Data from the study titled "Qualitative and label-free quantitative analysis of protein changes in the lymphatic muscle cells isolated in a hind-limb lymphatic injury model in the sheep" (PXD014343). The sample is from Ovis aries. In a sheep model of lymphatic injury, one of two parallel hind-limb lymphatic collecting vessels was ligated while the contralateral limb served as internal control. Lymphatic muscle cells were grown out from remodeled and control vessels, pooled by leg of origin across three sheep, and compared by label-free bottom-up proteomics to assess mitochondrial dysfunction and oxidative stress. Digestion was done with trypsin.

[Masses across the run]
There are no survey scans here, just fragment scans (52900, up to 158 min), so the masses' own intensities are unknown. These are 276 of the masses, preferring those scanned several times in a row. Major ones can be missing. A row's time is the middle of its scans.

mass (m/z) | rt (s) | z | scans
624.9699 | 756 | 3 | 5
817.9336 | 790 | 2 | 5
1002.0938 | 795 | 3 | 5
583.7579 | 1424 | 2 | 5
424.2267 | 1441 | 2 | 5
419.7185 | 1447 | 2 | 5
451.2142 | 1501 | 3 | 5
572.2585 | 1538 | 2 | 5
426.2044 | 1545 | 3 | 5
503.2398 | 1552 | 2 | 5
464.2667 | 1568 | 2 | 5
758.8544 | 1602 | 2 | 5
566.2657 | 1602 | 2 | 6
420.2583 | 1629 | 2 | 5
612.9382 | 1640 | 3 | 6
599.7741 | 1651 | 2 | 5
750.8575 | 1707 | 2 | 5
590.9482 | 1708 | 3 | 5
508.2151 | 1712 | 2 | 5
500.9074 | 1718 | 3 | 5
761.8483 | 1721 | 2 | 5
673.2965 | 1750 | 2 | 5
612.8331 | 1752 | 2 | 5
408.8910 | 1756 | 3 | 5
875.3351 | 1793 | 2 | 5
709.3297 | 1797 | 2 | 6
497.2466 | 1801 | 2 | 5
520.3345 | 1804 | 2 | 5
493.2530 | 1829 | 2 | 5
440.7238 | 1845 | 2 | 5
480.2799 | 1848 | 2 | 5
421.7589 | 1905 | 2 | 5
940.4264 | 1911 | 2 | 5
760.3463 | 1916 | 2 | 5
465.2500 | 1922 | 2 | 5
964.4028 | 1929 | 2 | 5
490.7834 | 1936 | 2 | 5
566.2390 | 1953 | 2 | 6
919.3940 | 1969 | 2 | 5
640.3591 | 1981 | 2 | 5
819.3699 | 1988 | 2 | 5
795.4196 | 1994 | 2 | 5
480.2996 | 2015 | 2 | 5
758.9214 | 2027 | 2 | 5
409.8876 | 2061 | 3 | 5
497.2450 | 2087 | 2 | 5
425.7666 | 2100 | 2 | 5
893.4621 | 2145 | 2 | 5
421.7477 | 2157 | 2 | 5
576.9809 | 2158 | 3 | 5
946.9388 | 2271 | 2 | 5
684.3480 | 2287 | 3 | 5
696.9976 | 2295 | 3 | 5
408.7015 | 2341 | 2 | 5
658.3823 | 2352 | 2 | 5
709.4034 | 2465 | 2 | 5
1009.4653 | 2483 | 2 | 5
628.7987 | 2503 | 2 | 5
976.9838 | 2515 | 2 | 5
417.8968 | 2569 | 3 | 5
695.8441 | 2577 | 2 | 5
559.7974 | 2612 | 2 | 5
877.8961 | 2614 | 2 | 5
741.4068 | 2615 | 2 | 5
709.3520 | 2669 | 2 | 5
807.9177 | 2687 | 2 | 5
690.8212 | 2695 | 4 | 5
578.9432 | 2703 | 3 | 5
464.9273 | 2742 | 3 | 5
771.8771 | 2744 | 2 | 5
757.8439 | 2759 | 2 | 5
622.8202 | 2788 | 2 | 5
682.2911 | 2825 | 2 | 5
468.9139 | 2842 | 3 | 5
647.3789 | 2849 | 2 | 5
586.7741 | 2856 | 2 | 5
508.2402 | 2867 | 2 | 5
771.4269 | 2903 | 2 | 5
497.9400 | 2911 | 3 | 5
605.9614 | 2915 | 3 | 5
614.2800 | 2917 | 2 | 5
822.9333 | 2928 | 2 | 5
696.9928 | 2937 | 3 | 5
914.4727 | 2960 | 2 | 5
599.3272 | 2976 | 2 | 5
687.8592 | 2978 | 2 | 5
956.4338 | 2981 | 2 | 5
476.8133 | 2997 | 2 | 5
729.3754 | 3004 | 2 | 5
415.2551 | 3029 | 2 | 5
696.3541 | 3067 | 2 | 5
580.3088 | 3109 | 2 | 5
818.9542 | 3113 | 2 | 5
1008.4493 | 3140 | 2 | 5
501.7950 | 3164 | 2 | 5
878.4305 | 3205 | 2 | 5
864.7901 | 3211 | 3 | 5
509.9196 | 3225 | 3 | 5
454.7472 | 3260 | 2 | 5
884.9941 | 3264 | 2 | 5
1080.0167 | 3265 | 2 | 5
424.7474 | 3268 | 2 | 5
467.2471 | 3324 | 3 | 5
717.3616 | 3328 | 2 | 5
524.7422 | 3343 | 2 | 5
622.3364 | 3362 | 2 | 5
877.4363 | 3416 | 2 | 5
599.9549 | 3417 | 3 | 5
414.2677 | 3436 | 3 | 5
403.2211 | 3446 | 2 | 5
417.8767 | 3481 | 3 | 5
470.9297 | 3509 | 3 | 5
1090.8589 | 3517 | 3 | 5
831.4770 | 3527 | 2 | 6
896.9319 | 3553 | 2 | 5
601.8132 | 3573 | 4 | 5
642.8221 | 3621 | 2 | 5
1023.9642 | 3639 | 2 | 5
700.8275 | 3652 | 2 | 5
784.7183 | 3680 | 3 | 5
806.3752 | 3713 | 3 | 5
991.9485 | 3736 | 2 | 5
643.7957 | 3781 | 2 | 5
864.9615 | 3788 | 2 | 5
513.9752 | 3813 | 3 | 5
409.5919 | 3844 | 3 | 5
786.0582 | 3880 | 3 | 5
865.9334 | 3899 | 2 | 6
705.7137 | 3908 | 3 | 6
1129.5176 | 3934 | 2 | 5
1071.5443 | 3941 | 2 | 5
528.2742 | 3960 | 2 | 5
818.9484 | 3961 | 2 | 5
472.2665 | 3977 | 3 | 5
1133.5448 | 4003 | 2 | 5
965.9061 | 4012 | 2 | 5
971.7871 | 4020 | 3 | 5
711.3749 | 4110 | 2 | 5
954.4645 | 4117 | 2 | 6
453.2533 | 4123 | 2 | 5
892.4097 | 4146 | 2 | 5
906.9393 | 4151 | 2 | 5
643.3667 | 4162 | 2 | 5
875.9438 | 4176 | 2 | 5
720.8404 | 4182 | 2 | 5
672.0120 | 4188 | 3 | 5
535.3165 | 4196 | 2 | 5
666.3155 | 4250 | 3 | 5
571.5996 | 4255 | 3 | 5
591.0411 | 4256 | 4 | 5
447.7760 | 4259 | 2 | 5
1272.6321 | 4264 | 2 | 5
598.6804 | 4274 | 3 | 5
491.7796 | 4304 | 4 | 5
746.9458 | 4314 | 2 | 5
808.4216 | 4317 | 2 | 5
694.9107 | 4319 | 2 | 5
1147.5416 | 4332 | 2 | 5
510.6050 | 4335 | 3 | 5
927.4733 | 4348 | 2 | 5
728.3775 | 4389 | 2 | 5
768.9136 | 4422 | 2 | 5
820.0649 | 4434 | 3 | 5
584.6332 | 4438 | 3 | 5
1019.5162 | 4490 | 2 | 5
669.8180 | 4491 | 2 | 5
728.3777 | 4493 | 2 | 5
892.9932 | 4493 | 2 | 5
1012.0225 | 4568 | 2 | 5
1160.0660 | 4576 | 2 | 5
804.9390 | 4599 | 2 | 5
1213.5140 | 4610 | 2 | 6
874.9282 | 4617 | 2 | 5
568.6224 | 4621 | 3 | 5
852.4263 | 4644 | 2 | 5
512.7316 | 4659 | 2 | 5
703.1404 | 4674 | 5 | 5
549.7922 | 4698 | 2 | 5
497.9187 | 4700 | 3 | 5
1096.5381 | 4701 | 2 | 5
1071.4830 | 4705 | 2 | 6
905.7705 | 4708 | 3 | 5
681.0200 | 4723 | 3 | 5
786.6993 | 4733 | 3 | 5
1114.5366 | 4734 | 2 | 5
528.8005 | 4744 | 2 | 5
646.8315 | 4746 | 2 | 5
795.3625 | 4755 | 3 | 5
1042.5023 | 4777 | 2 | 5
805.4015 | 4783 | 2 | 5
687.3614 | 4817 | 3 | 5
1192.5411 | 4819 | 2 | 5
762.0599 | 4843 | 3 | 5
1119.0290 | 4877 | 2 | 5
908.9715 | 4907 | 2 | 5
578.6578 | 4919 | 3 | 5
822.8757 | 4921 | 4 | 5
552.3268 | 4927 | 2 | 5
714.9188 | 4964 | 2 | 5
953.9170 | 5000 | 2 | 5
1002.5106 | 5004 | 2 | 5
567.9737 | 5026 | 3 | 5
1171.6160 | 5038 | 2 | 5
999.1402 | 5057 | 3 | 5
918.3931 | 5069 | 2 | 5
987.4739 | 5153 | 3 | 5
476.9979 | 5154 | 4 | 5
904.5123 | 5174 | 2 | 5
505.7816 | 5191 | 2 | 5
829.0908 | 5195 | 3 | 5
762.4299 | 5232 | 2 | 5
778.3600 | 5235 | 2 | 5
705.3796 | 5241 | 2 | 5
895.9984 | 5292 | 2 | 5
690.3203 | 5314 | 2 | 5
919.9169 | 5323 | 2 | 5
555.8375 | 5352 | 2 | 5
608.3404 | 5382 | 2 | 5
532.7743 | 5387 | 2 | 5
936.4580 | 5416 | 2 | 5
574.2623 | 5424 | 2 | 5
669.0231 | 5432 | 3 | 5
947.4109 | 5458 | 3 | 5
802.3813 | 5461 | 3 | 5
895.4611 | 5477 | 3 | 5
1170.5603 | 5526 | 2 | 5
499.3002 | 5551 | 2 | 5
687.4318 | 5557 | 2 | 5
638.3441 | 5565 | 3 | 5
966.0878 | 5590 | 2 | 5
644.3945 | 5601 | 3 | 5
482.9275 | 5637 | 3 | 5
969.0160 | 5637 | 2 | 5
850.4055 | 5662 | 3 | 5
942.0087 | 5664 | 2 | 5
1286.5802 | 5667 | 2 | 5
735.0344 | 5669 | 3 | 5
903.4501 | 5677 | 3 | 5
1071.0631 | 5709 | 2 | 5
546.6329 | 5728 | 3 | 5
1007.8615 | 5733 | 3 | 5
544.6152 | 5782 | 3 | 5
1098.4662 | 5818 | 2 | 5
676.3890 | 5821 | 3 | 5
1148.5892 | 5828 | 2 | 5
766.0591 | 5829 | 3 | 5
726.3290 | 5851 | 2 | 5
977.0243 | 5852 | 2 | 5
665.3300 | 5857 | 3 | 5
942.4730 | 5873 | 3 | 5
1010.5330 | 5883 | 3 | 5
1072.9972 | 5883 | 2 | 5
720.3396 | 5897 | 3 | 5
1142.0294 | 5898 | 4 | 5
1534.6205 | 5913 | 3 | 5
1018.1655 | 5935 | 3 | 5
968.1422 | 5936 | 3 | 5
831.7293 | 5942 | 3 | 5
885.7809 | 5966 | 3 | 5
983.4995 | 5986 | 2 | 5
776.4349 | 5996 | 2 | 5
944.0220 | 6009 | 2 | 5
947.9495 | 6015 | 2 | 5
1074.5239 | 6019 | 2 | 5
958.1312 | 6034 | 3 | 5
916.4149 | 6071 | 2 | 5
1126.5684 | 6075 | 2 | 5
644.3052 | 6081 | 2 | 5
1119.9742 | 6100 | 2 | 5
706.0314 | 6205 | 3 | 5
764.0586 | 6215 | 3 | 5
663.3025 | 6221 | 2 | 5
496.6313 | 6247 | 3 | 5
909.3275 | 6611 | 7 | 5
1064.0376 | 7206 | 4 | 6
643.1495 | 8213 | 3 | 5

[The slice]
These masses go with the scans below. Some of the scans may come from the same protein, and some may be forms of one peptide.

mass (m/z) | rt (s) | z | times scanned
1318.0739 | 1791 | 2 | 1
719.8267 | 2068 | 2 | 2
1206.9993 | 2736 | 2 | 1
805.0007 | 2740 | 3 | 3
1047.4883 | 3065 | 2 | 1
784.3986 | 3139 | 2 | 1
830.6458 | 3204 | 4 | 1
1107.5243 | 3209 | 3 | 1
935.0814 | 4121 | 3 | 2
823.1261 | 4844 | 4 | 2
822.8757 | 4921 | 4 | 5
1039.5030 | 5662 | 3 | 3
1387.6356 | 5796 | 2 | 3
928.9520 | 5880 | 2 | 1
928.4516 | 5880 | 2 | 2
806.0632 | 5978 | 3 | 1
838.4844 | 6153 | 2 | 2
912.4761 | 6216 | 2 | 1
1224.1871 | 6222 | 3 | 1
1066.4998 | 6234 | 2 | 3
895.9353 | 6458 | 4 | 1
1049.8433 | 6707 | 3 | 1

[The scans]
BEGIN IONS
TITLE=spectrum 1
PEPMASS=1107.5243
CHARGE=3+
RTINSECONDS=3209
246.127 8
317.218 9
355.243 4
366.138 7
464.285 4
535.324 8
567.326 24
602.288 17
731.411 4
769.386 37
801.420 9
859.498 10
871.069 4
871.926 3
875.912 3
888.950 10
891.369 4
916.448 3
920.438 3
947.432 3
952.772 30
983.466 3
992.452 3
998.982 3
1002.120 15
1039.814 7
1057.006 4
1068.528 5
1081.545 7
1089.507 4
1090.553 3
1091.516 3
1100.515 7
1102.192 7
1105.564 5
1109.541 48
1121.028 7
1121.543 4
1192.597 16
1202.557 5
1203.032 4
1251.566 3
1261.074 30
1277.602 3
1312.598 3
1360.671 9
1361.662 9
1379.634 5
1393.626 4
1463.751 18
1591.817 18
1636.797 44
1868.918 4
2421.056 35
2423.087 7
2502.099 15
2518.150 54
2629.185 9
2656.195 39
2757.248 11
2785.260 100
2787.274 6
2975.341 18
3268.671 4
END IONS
Explained peaks:
y3 +LGK 317.218
y4 +F 464.285
y5 +A 535.324
y7 +HE 801.420
y8 +D 916.448
b3 +VVR 355.243
b5 +PD 567.326
b7 +SD 769.386
b10 +LGE 1068.528
b15 1636.797
b16²⁺ +N 875.912
b18²⁺ +QS 983.466
b19²⁺ +F 1057.006
b20²⁺ +Q 1121.028
b21²⁺ +Y 1202.557
b23 +DH 2656.195
b24 +E 2785.260
y21-NH3 2421.056
b22-NH3 2502.099
b22-NH3²⁺ 1251.566
a24 2757.248
Sequence: VVRPDSDLGERPAEDNQSFQYDHEAFLGK isolated at M+1 99%
Protein: Reticulocalbin-1 (JEQ12_006426, A0A836CUX5)

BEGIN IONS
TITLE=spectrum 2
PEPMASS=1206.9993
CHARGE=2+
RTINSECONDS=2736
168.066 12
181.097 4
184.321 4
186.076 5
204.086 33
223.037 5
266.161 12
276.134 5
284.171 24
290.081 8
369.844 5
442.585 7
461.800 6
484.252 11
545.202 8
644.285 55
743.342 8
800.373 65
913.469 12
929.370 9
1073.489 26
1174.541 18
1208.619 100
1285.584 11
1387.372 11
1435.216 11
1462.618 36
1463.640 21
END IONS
Explained peaks:
y2 +HK 284.171
y4 +AE 484.252
y5 +C(cam) 644.285
y6 +V 743.342
y7 +G 800.373
y8 +L 913.469
y9 +C(cam) 1073.489
y10 +T 1174.541
y12 +C(cam)Q 1462.618
b2 +FQ 276.134
y2-H2O 266.161
y11-NH3 1285.584
int C(cam)E 290.081
Sequence: FQGPTC(cam)EMC(cam)QTC(cam)LGVC(cam)AEHK 99%
Protein: Integrin beta-1 (ITGB1, B0FYY4)

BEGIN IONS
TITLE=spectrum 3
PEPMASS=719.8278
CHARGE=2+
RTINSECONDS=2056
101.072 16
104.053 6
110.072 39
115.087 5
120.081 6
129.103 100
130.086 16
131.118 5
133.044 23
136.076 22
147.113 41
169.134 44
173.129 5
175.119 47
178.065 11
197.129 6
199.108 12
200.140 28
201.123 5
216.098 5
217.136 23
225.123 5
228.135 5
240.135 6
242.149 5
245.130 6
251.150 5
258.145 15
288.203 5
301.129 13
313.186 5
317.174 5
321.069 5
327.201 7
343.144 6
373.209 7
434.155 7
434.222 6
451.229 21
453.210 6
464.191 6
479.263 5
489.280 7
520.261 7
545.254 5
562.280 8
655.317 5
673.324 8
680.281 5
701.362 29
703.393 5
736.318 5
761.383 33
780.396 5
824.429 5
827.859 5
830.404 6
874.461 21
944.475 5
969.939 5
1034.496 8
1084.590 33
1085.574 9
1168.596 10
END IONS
Explained peaks:
y1 +K 147.113
y4 +ASE 434.222
y5 +Q 562.280
y7 +AQ 761.383
y8 +L 874.461
y9 +C(cam) 1034.496
b2 +LM 245.130
y1-H2O 129.103
y1-NH3 130.086
y2-H2O 258.145
y5-NH3 545.254
y6-NH3 673.324
a2 217.136
int LAQ 313.186
int C(cam)C(cam)L 434.155
immonium Q 101.072
immonium M 104.053
immonium C(cam) 133.044
Sequence: LMC(cam)C(cam)LAQQASEK 99%
Protein: Tubulin folding cofactor D (TBCD, A0AC11BDQ2)

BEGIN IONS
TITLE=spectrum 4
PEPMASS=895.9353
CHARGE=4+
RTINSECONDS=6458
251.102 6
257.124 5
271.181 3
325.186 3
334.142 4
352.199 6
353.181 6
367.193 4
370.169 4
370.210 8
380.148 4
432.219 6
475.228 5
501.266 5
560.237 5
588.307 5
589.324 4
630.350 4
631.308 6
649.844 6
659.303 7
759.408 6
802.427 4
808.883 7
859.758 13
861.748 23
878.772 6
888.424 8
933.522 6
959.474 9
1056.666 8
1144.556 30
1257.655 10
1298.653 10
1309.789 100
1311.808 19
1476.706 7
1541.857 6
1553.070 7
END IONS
Explained peaks:
y3 +QER 432.219
y5 +VV 630.350
y6 +E 759.408
y8 +AE 959.474
y10 +GQ 1144.556
y11 +L 1257.655
b6 501.266
b9 +LST 802.427
b5-H2O 370.169
int GQA 257.124
int LGQA 370.210
Sequence: ASGATILSTLANLEGEETFEASMLGQAEEVVQER 60%
Protein: T-complex 1 (TCP1, A0AC11B4M4), if the peptide is right

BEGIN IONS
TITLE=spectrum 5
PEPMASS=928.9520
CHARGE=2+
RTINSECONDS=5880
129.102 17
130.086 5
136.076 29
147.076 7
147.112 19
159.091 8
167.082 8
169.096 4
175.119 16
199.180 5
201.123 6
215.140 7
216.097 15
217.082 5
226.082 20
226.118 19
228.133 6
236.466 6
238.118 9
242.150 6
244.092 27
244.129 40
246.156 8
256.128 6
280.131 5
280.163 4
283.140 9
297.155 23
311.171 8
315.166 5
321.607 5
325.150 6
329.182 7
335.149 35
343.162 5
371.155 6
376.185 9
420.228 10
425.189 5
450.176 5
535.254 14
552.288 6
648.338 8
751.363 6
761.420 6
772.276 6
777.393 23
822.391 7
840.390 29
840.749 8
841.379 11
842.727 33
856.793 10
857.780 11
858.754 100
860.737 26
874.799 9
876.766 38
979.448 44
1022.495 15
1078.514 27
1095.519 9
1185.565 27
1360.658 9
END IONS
Explained peaks:
y1 +K 147.112
y3 +C(cam)L 420.228
y4 +D 535.254
y5 +L 648.338
y6 +L 761.420
y8 +C(cam)T 1022.495
y9 +Y 1185.565
b2 +EN 244.092
b3 +V 343.162
y1-H2O 129.102
y1-NH3 130.086
b2-H2O 226.082
b3-H2O 325.150
a2 216.097
a3 315.166
int SQI-H2O 311.171
int SQI 329.182
immonium Y 136.076
Sequence: ENVSQIYC(cam)TLLDC(cam)LK isolated at M+1 98%
Protein: Tubulin folding cofactor D (TBCD, A0AC11BDQ2)

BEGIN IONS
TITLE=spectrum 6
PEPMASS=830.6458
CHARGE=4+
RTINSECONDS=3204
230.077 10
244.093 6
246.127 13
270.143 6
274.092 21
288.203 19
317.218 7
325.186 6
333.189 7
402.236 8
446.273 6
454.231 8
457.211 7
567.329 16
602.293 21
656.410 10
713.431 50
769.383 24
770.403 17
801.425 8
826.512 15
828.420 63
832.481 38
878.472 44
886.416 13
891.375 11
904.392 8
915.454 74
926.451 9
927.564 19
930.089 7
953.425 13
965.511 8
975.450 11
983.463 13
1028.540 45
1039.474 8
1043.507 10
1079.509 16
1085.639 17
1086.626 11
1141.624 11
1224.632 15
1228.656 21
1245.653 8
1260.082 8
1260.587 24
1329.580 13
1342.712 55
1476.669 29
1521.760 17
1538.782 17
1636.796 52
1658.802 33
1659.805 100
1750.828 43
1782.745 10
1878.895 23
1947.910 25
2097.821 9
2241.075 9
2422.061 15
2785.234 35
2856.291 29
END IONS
Explained peaks:
y3 +LGK 317.218
y7 801.425
y9 +YD 1079.509
b5 567.329
b7 +SD 769.383
b11 1224.632
b14 +PAE 1521.760
b15 +D 1636.796
b16 +N 1750.828
b17 +Q 1878.895
b18²⁺ +S 983.463
b20 +FQ 2241.075
b22²⁺ +YD 1260.082
b24 +HE 2785.234
b25 +A 2856.291
b27³⁺ +FL 1039.474
y15-NH3²⁺ 891.375
b18-H2O 1947.910
b22²⁺+i 1260.587
Sequence: VVRPDSDLGERPAEDNQSFQYDHEAFLGK 99%
Protein: Reticulocalbin-1 (JEQ12_006426, A0A836CUX5)
Another precursor seems to contribute: NDSPC(cam)GTTIGPILASR/2 at m/z 829.91, with b2 230.077, y3 333.189, y4 446.273, y6 656.410, y7 713.431, y8 826.512, y9 927.564, y12 1245.653, y13 1342.712

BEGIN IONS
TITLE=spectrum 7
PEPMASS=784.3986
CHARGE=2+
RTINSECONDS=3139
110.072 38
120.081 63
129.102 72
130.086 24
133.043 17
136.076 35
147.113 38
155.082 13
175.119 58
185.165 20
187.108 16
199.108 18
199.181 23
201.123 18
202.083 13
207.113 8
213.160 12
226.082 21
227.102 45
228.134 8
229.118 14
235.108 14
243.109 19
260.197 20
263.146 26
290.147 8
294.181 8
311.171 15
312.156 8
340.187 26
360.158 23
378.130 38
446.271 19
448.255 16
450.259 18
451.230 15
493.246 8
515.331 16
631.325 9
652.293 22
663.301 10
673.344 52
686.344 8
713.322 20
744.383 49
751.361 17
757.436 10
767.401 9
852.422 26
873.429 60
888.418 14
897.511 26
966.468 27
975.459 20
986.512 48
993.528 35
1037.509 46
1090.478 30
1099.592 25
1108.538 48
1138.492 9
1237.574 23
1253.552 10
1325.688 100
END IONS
Explained peaks:
y1 +R 175.119
y5 673.344
y6 +A 744.383
y7 +E 873.429
y8 +I 986.512
y9 +L 1099.592
y11 +PE 1325.688
b2 +NQ 243.109
b2-NH3 226.082
int PEL 340.187
immonium C(cam) 133.043
Sequence: NQPELIEAPLC(cam)QR 99%
Protein: Tubulin folding cofactor D (TBCD, A0AC11BDQ2)

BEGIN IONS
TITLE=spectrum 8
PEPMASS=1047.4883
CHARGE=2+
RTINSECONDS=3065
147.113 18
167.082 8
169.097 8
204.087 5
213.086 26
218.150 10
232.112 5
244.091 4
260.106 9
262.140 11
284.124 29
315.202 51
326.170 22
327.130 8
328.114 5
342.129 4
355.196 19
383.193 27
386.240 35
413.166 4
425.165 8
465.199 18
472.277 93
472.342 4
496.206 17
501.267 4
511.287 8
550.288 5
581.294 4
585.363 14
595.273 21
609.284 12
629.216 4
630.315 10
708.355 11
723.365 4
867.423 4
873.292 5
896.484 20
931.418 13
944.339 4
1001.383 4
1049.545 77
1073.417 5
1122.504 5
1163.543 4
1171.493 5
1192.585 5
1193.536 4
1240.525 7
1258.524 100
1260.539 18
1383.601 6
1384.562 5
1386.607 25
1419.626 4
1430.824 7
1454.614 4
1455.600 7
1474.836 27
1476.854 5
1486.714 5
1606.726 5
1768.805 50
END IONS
Explained peaks:
y1 +K 147.113
y2 +A 218.150
y3 +P 315.202
y4 +A 386.240
y5 +D 501.267
y6 +E 630.315
y8 +WD 931.418
y11 +PDD 1258.524
y12 +K 1386.607
y16 1768.805
b3 +IPD 326.170
b6 +PDA 609.284
b7 +V 708.355
a6 581.294
int PDA 284.124
int DPD 328.114
int PDAV 383.193
int EDAP 413.166
int PDPD 425.165
int PDPDA 496.206
int PDAVK 511.287
int PDPDAV 595.273
int PDDWD 629.216
Sequence: IPDPDAVKPDDWDEDAPAK 99%
Protein: Calnexin (CANX, A0AC11DFG2)

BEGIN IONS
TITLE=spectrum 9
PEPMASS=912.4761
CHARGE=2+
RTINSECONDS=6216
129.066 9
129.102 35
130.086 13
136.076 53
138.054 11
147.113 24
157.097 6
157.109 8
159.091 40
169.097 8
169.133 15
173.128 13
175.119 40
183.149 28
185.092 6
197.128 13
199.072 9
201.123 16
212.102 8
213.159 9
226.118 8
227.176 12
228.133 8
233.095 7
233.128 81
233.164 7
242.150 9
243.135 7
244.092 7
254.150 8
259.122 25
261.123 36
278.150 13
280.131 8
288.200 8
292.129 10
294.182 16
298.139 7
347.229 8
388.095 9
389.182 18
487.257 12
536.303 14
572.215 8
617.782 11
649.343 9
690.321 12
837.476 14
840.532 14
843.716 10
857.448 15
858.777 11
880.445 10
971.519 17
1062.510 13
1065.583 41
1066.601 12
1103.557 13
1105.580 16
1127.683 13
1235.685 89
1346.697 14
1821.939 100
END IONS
Explained peaks:
y1 +K 147.113
y2 +F 294.182
y4 +EL 536.303
y7 +TSL 837.476
y9 +LD 1065.583
y11 +GI 1235.685
b3 +EAP 298.139
y1-H2O 129.102
y1-NH3 130.086
b3-H2O 280.131
int PYQ 389.182
immonium Y 136.076
Sequence: EAPYQGILDTSLELFK 90%
Protein: Ion transport domain-containing protein (JEQ12_003009, A0A836CZD4)

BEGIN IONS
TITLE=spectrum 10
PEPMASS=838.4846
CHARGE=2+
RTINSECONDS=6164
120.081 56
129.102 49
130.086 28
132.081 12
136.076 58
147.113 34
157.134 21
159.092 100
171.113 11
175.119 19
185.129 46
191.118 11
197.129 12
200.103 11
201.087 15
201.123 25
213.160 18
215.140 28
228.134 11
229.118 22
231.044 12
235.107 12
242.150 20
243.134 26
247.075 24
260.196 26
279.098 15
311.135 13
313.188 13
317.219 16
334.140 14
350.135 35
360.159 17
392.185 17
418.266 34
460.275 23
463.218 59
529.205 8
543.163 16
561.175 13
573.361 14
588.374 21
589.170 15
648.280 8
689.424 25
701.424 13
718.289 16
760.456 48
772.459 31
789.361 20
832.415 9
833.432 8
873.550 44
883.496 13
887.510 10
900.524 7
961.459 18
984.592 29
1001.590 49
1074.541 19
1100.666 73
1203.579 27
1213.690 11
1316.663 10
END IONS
Explained peaks:
y1 +K 147.113
y2 +I 260.196
y3 +G 317.219
y4 +T 418.266
y6 +GL 588.374
y7 +T 689.424
y8 +A 760.456
y9 +L 873.550
y10 +Q 1001.590
y11 +V 1100.666
b2 +LA 185.129
b4 +YD 463.218
y1-H2O 129.102
y1-NH3 130.086
a2 157.134
int QLA 313.188
int AYD 350.135
int YDI 392.185
immonium Y 136.076
Sequence: LAYDIVQLATGLTGIK 99%
Protein: Heat shock 70 kDa protein 4 (JEQ12_016792, A0A6P3E5W0)
Another precursor seems to contribute: DMLLELEEQLAESR/2 at m/z 838.41, with y1 175.119, b2 247.075, b3 360.159, y7 832.415, y8 961.459, y9 1074.541, y10 1203.579, y11 1316.663

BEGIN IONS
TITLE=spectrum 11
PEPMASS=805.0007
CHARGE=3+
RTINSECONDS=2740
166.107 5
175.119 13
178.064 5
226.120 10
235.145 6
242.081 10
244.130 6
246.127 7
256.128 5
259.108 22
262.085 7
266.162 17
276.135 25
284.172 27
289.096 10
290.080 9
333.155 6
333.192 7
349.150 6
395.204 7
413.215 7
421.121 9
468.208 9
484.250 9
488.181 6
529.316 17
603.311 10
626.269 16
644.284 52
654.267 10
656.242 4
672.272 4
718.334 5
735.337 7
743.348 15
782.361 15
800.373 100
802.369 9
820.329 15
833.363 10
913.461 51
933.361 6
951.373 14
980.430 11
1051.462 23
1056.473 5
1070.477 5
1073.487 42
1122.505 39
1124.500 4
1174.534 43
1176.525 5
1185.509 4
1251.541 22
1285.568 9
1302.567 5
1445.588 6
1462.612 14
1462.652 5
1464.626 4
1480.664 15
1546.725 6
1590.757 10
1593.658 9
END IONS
The same neutral mass as scan 2, in a different charge state and at about the same time. The peaks in common include that scan's y4, y5, y6, y7, y8, y9, y10 and y12.
Explained peaks:
y2 +HK 284.172
y3 +E 413.215
y4 +A 484.250
y5 +C(cam) 644.284
y6 +V 743.348
y7 +G 800.373
y8 +L 913.461
y9 +C(cam) 1073.487
y10 +T 1174.534
y12 +C(cam)Q 1462.612
y13 +M 1593.658
b2 +FQ 276.135
b3 +G 333.155
b7 820.329
b8 +M 951.373
y2-H2O 266.162
y3-H2O 395.204
y5-H2O 626.269
y7-H2O 782.361
y9-NH3 1056.473
y11-NH3 1285.568
y12-NH3 1445.588
b2-NH3 259.108
b8-H2O 933.361
int GPT 256.128
int TC(cam) 262.085
int C(cam)Q 289.096
int C(cam)E 290.080
int C(cam)EM 421.121
int PTC(cam)E 488.181
Sequence: FQGPTC(cam)EMC(cam)QTC(cam)LGVC(cam)AEHK 99%
Protein: Integrin beta-1 (ITGB1, B0FYY4)

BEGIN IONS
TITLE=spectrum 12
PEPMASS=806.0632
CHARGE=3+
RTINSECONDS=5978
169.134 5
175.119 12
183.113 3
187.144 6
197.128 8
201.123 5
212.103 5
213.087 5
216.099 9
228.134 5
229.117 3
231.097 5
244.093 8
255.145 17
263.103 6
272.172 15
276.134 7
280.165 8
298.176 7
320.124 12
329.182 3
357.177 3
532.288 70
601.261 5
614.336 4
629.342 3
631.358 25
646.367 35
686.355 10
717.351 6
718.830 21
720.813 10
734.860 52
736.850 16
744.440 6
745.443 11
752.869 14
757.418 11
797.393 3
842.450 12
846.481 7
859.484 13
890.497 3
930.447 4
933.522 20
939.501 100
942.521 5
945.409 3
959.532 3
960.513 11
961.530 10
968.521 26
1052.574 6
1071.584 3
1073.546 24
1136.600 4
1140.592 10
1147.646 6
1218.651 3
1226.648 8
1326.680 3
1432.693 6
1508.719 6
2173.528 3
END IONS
Explained peaks:
y1 +R 175.119
y6 686.355
y8 +GV 842.450
y9 +P 939.501
y10 +L 1052.574
y12 +SS 1226.648
b2 +ET 231.097
b8 945.409
b2-H2O 213.087
int SLP-H2O 280.165
int SLP 298.176
Sequence: ETIEDVEEMLSSLPGVTSVHSR isolated at M+1 90%
Protein: Proteasome 26S subunit, non-ATPase 13 (PSMD13, A0AC11DK81)

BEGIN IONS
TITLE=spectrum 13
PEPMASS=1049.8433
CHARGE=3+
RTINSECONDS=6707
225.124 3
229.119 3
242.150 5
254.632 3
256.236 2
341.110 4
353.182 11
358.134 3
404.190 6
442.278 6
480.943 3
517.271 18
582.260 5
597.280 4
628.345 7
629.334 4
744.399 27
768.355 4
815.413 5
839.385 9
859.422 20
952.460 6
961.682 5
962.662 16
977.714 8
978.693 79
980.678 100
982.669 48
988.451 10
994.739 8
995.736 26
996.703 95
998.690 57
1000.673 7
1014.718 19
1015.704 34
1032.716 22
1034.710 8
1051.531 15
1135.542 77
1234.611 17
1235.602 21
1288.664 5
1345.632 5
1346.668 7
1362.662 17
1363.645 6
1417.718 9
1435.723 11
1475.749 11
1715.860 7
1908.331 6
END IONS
Explained peaks:
y3 +NDR 404.190
y4 +L 517.271
y6 +NL 744.399
y7 +D 859.422
y8 +E 988.451
y9 +F 1135.542
y10 +V 1234.611
y11 +Q 1362.662
y12 +L 1475.749
b7 768.355
b8 +A 839.385
b9 +L 952.460
y11-NH3 1345.632
b2-H2O 225.124
b3-H2O 353.182
b5-H2O 582.260
int QND 358.134
Sequence: EIQNDPAALEDFGGTLLQVFEDNLLNDR isolated at M+1 90%
Protein: Tubulin folding cofactor D (TBCD, A0AC11BDQ2)

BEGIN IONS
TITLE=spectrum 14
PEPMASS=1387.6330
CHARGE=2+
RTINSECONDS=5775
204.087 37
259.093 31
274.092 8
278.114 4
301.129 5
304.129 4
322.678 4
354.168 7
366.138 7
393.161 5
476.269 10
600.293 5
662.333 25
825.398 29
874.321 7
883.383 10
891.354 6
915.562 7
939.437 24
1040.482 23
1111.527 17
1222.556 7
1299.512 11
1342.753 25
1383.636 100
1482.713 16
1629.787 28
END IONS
Explained peaks:
y4 476.269
y6 +GE 662.333
y7 +Y 825.398
y8 +N 939.437
y9 +T 1040.482
y10 +A 1111.527
y13 +GSQ 1383.636
y14 +V 1482.713
y15 +F 1629.787
b2 +EE 259.093
b5 +ILD 600.293
y11-NH3 1222.556
b3-H2O 354.168
b7-NH3 883.383
int NY 278.114
int NW 301.129
int NMF 393.161
Sequence: EEILDNWNMFVGSQATNYGEDLTK 90%
Protein: Reticulocalbin-1 (JEQ12_006426, A0A836CUX5)

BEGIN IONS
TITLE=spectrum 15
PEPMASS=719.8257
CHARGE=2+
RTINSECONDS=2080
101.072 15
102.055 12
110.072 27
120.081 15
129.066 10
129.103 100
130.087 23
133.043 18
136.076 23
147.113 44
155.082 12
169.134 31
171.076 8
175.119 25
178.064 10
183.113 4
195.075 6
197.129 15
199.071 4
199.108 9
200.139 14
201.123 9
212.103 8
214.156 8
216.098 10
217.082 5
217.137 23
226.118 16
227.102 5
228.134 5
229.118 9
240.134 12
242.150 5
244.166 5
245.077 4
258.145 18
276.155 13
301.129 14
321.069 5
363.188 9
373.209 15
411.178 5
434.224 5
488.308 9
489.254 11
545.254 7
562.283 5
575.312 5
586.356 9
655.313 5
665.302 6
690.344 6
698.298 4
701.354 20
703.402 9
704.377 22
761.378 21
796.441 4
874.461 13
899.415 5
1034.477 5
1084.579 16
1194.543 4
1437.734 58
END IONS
Same precursor as scan 3 and at about the same time. The peaks in common include scan 3's y1, y4, y5, y7 and y8.
Explained peaks:
y1 +K 147.113
y2 +E 276.155
y3 +S 363.188
y4 +A 434.224
y5 +Q 562.283
y6 +Q 690.344
y7 +A 761.378
y8 +L 874.461
y1-H2O 129.103
y1-NH3 130.087
y2-H2O 258.145
y5-NH3 545.254
a2 217.137
immonium Q 101.072
immonium E 102.055
immonium C(cam) 133.043
Sequence: LMC(cam)C(cam)LAQQASEK 99%
Protein: Tubulin folding cofactor D (TBCD, A0AC11BDQ2)

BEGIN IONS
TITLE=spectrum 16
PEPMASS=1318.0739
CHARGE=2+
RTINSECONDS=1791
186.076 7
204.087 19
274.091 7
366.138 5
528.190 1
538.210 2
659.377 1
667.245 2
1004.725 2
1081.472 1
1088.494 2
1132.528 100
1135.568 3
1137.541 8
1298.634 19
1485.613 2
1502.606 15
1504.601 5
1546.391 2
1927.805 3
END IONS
Explained peaks: -
Sequence: unknown

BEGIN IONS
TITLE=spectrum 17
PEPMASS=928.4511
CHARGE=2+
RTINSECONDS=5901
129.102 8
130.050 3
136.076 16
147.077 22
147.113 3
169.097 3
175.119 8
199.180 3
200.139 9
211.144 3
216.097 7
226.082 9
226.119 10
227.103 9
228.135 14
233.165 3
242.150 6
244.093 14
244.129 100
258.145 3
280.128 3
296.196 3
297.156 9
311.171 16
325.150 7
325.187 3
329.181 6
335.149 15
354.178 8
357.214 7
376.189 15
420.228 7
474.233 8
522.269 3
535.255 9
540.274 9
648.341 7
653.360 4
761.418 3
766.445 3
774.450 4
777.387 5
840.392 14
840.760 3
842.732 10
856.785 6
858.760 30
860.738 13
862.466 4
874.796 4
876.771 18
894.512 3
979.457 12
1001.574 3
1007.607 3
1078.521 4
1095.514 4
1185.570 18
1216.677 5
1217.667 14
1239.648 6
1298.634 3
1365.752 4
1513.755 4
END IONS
Explained peaks:
y1 +K 147.113
y3 +C(cam)L 420.228
y4 +D 535.255
y5 +L 648.341
y6 +L 761.418
y7 +T 862.466
y9 +YC(cam) 1185.570
y10 +I 1298.634
y12 +SQ 1513.755
b2 +EN 244.093
y1-H2O 129.102
b2-H2O 226.082
b3-H2O 325.150
a2 216.097
immonium Y 136.076
Sequence: ENVSQIYC(cam)TLLDC(cam)LK 99%
Protein: Tubulin folding cofactor D (TBCD, A0AC11BDQ2)

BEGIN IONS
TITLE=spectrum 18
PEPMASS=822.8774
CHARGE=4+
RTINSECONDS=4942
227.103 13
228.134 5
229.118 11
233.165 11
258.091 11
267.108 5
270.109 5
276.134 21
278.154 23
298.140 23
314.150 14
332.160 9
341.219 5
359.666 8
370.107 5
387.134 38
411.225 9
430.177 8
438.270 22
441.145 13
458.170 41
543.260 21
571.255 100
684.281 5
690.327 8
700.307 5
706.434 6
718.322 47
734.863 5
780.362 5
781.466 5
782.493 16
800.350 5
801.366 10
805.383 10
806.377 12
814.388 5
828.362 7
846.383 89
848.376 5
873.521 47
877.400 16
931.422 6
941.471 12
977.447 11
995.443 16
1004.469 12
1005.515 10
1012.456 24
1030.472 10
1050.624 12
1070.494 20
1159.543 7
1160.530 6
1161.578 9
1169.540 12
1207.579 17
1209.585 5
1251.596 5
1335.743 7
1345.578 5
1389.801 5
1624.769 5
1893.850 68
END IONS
Explained peaks: -
Sequence: none found

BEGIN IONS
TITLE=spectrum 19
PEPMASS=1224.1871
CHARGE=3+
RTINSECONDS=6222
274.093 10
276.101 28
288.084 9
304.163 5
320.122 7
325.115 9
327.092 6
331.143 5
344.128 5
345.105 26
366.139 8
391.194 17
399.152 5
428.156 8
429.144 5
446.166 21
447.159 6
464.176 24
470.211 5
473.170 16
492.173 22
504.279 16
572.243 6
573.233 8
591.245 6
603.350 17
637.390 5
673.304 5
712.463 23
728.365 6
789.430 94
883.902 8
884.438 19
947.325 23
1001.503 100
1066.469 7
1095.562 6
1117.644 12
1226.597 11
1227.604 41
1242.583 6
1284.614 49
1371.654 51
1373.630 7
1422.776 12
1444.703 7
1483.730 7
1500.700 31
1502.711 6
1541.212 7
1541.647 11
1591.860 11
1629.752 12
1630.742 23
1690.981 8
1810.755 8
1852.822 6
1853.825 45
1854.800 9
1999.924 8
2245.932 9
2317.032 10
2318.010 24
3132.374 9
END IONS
Explained peaks:
y2 +ER 304.163
y3 +S 391.194
y4 +L 504.279
y5 +V 603.350
y6 +W 789.430
y8 +PD 1001.503
y10 +PE 1227.604
y11 +G 1284.614
y12 +S 1371.654
y13 +E 1500.700
y14 +E 1629.752
y15²⁺ +H 883.902
y16 +S 1853.825
y18²⁺ +MF 1066.469
y20 +AD 2318.010
b4-NH3 327.092
b5-H2O 473.170
b6-H2O 572.243
b6-NH3 573.233
y14+i 1630.742
Sequence: NGDGFVDQDEYIADMFSHEESGPEPDWVLSER 90%
Protein: Reticulocalbin-1 (JEQ12_006426, A0A836CUX5)

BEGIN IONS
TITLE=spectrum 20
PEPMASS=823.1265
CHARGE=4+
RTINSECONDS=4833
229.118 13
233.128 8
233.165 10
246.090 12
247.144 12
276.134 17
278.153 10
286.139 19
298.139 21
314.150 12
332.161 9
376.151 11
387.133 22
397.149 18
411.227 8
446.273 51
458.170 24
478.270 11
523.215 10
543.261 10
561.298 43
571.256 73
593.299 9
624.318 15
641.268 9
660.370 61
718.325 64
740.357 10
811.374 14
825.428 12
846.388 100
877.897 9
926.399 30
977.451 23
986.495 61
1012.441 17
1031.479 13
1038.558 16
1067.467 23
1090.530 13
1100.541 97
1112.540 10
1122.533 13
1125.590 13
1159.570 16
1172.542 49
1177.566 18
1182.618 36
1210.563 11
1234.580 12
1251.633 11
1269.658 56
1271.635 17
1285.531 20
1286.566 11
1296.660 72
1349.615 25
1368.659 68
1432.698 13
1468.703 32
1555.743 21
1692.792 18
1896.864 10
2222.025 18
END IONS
Explained peaks: -
Sequence: unidentified

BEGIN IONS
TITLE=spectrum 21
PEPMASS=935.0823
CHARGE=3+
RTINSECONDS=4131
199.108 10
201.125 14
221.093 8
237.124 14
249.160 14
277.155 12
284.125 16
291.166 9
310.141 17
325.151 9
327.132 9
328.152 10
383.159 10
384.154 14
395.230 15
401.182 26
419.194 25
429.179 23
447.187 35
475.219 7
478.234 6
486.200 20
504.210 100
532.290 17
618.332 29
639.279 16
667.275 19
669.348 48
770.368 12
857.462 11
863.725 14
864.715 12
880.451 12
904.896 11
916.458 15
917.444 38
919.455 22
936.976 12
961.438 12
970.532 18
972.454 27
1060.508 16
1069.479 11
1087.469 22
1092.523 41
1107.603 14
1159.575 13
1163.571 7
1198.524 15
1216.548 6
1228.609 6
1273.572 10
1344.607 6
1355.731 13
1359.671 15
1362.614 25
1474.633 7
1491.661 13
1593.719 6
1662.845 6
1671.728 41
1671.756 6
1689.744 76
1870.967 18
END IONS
Explained peaks:
y3 +TFK 395.230
y4 +H 532.290
y5 +H 669.348
y8 +TSD 972.454
y9 +D 1087.469
y11 +FQ 1362.614
y12 +E 1491.661
y14 +PT 1689.744
b3 +(pyro)-QAT 284.125
b4 +Y 447.187
b5 +G 504.210
b6 +Y 667.275
y2-NH3 277.155
y9-H2O 1069.479
y10-NH3 1198.524
y11-H2O 1344.607
y12-NH3 1474.633
y14-H2O 1671.728
b4-H2O 429.179
b5-H2O 486.200
a4 419.194
a6 639.279
int PT 199.108
int YG 221.093
int PTE-H2O 310.141
int YY 327.132
int PTE 328.152
int YGY 384.154
int PTEF 475.219
Sequence: (pyro)-QATYGYYLGNPTEFQDTSDHHTFK 99%
Protein: Reticulocalbin-1 (JEQ12_006426, A0A836CUX5)

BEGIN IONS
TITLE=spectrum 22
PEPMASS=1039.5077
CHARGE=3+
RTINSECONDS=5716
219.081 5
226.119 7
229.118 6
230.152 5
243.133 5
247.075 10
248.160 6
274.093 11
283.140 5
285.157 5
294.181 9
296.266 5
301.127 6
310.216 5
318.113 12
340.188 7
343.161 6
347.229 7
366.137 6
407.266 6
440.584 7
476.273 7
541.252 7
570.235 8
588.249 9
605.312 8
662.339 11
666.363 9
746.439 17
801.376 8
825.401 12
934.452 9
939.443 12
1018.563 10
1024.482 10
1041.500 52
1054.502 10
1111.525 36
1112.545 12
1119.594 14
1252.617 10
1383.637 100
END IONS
Against scan 14, the neutral mass is about 342.25 Da heavier. Recurring here: that scan's y4, y6, y7, y8, y10 and y13.
Explained peaks:
y2 +TK 248.160
y4 +DL 476.273
y5 +E 605.312
y6 +G 662.339
y7 +Y 825.401
y8 +N 939.443
y10 +AT 1111.525
y13 +GSQ 1383.637
y2-H2O 230.152
int LDN 343.161
Sequence: LTKEEILDNWNMFVGSQATNYGEDLTK 90%
Protein: Reticulocalbin-1 (JEQ12_006426, A0A836CUX5)

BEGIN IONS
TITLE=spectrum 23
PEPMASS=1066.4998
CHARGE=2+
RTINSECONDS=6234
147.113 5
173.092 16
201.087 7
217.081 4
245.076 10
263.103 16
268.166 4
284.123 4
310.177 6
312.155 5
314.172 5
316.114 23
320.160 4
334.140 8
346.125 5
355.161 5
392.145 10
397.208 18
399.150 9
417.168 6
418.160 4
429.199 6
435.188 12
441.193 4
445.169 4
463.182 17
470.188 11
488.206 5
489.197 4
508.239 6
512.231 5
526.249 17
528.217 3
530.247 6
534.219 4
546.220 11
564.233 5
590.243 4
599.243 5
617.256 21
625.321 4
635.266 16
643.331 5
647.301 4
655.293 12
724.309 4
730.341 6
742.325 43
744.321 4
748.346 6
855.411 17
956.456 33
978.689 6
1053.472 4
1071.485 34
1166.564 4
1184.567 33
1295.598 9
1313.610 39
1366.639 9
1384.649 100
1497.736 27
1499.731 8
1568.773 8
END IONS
Explained peaks:
y1 +K 147.113
y2 +Y 310.177
y3 +S 397.208
y4 +E 526.249
y5 +E 655.293
y6 +S 742.325
y7 +L 855.411
y8 +T 956.456
y9 +D 1071.485
y10 +L 1184.567
y11 +E 1313.610
y12 +A 1384.649
y13 +I 1497.736
y14 +A 1568.773
b2 +TA 173.092
b3 +F 320.160
b4 +D 435.188
b5 +E 564.233
b6 +A 635.266
b7 +I 748.346
y4-H2O 508.239
y6-H2O 724.309
y9-H2O 1053.472
y10-H2O 1166.564
y11-H2O 1295.598
y12-H2O 1366.639
b5-H2O 546.220
b6-H2O 617.256
b7-H2O 730.341
int EA 201.087
int DT 217.081
int DE 245.076
int FD 263.103
int EAI 314.172
int DEA 316.114
int AFD 334.140
int SEE 346.125
int FDE 392.145
int DEAI 429.199
int AFDE 463.182
Sequence: TAFDEAIAELDTLSEESYK 99%
Protein: 14-3-3 protein zeta/delta (YWHAZ, P29361)

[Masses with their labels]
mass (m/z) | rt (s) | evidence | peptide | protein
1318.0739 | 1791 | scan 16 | unknown | -
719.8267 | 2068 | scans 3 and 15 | LMC(cam)C(cam)LAQQASEK | TBCD
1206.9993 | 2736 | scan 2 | FQGPTC(cam)EMC(cam)QTC(cam)LGVC(cam)AEHK | ITGB1
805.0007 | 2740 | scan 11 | FQGPTC(cam)EMC(cam)QTC(cam)LGVC(cam)AEHK | ITGB1
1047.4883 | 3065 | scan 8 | IPDPDAVKPDDWDEDAPAK | CANX
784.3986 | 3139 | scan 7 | NQPELIEAPLC(cam)QR | TBCD
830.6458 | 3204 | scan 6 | VVRPDSDLGERPAEDNQSFQYDHEAFLGK | Reticulocalbin-1 (A0A836CUX5)
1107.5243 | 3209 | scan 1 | VVRPDSDLGERPAEDNQSFQYDHEAFLGK isolated at M+1 | Reticulocalbin-1 (A0A836CUX5)
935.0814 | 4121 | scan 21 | (pyro)-QATYGYYLGNPTEFQDTSDHHTFK | Reticulocalbin-1 (A0A836CUX5)
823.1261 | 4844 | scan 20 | unknown | -
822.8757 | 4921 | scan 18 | unknown | -
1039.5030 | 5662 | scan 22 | LTKEEILDNWNMFVGSQATNYGEDLTK | Reticulocalbin-1 (A0A836CUX5)
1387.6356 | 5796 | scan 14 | EEILDNWNMFVGSQATNYGEDLTK | Reticulocalbin-1 (A0A836CUX5)
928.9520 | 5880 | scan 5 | ENVSQIYC(cam)TLLDC(cam)LK isolated at M+1 | TBCD
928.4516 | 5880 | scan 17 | ENVSQIYC(cam)TLLDC(cam)LK | TBCD
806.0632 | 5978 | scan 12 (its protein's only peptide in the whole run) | ETIEDVEEMLSSLPGVTSVHSR isolated at M+1 | PSMD13 (rests on one peptide)
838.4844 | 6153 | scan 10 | LAYDIVQLATGLTGIK | Heat shock 70 kDa protein 4 (A0A6P3E5W0)
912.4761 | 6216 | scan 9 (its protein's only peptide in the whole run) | EAPYQGILDTSLELFK | Ion transport domain-containing protein (A0A836CZD4) (rests on one peptide)
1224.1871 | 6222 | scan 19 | NGDGFVDQDEYIADMFSHEESGPEPDWVLSER | Reticulocalbin-1 (A0A836CUX5)
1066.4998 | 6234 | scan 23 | TAFDEAIAELDTLSEESYK | YWHAZ
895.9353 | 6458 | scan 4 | ASGATILSTLANLEGEETFEASMLGQAEEVVQER (uncertain) | TCP1, if the peptide is right
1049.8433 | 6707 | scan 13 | EIQNDPAALEDFGGTLLQVFEDNLLNDR isolated at M+1 | TBCD

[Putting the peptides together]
- Scans 1, 6, 14, 19, 21 and 22: 5 peptides of Reticulocalbin-1 (JEQ12_006426, A0A836CUX5). These scans cover residues 38-66, 142-165, 218-249 and 300-326 of its 331 residues.
- Scans 3, 5, 7, 13, 15 and 17: 4 peptides of Tubulin folding cofactor D (TBCD, A0AC11BDQ2). These scans cover residues 864-878, 910-934 and 1032-1059 of its 1212 residues.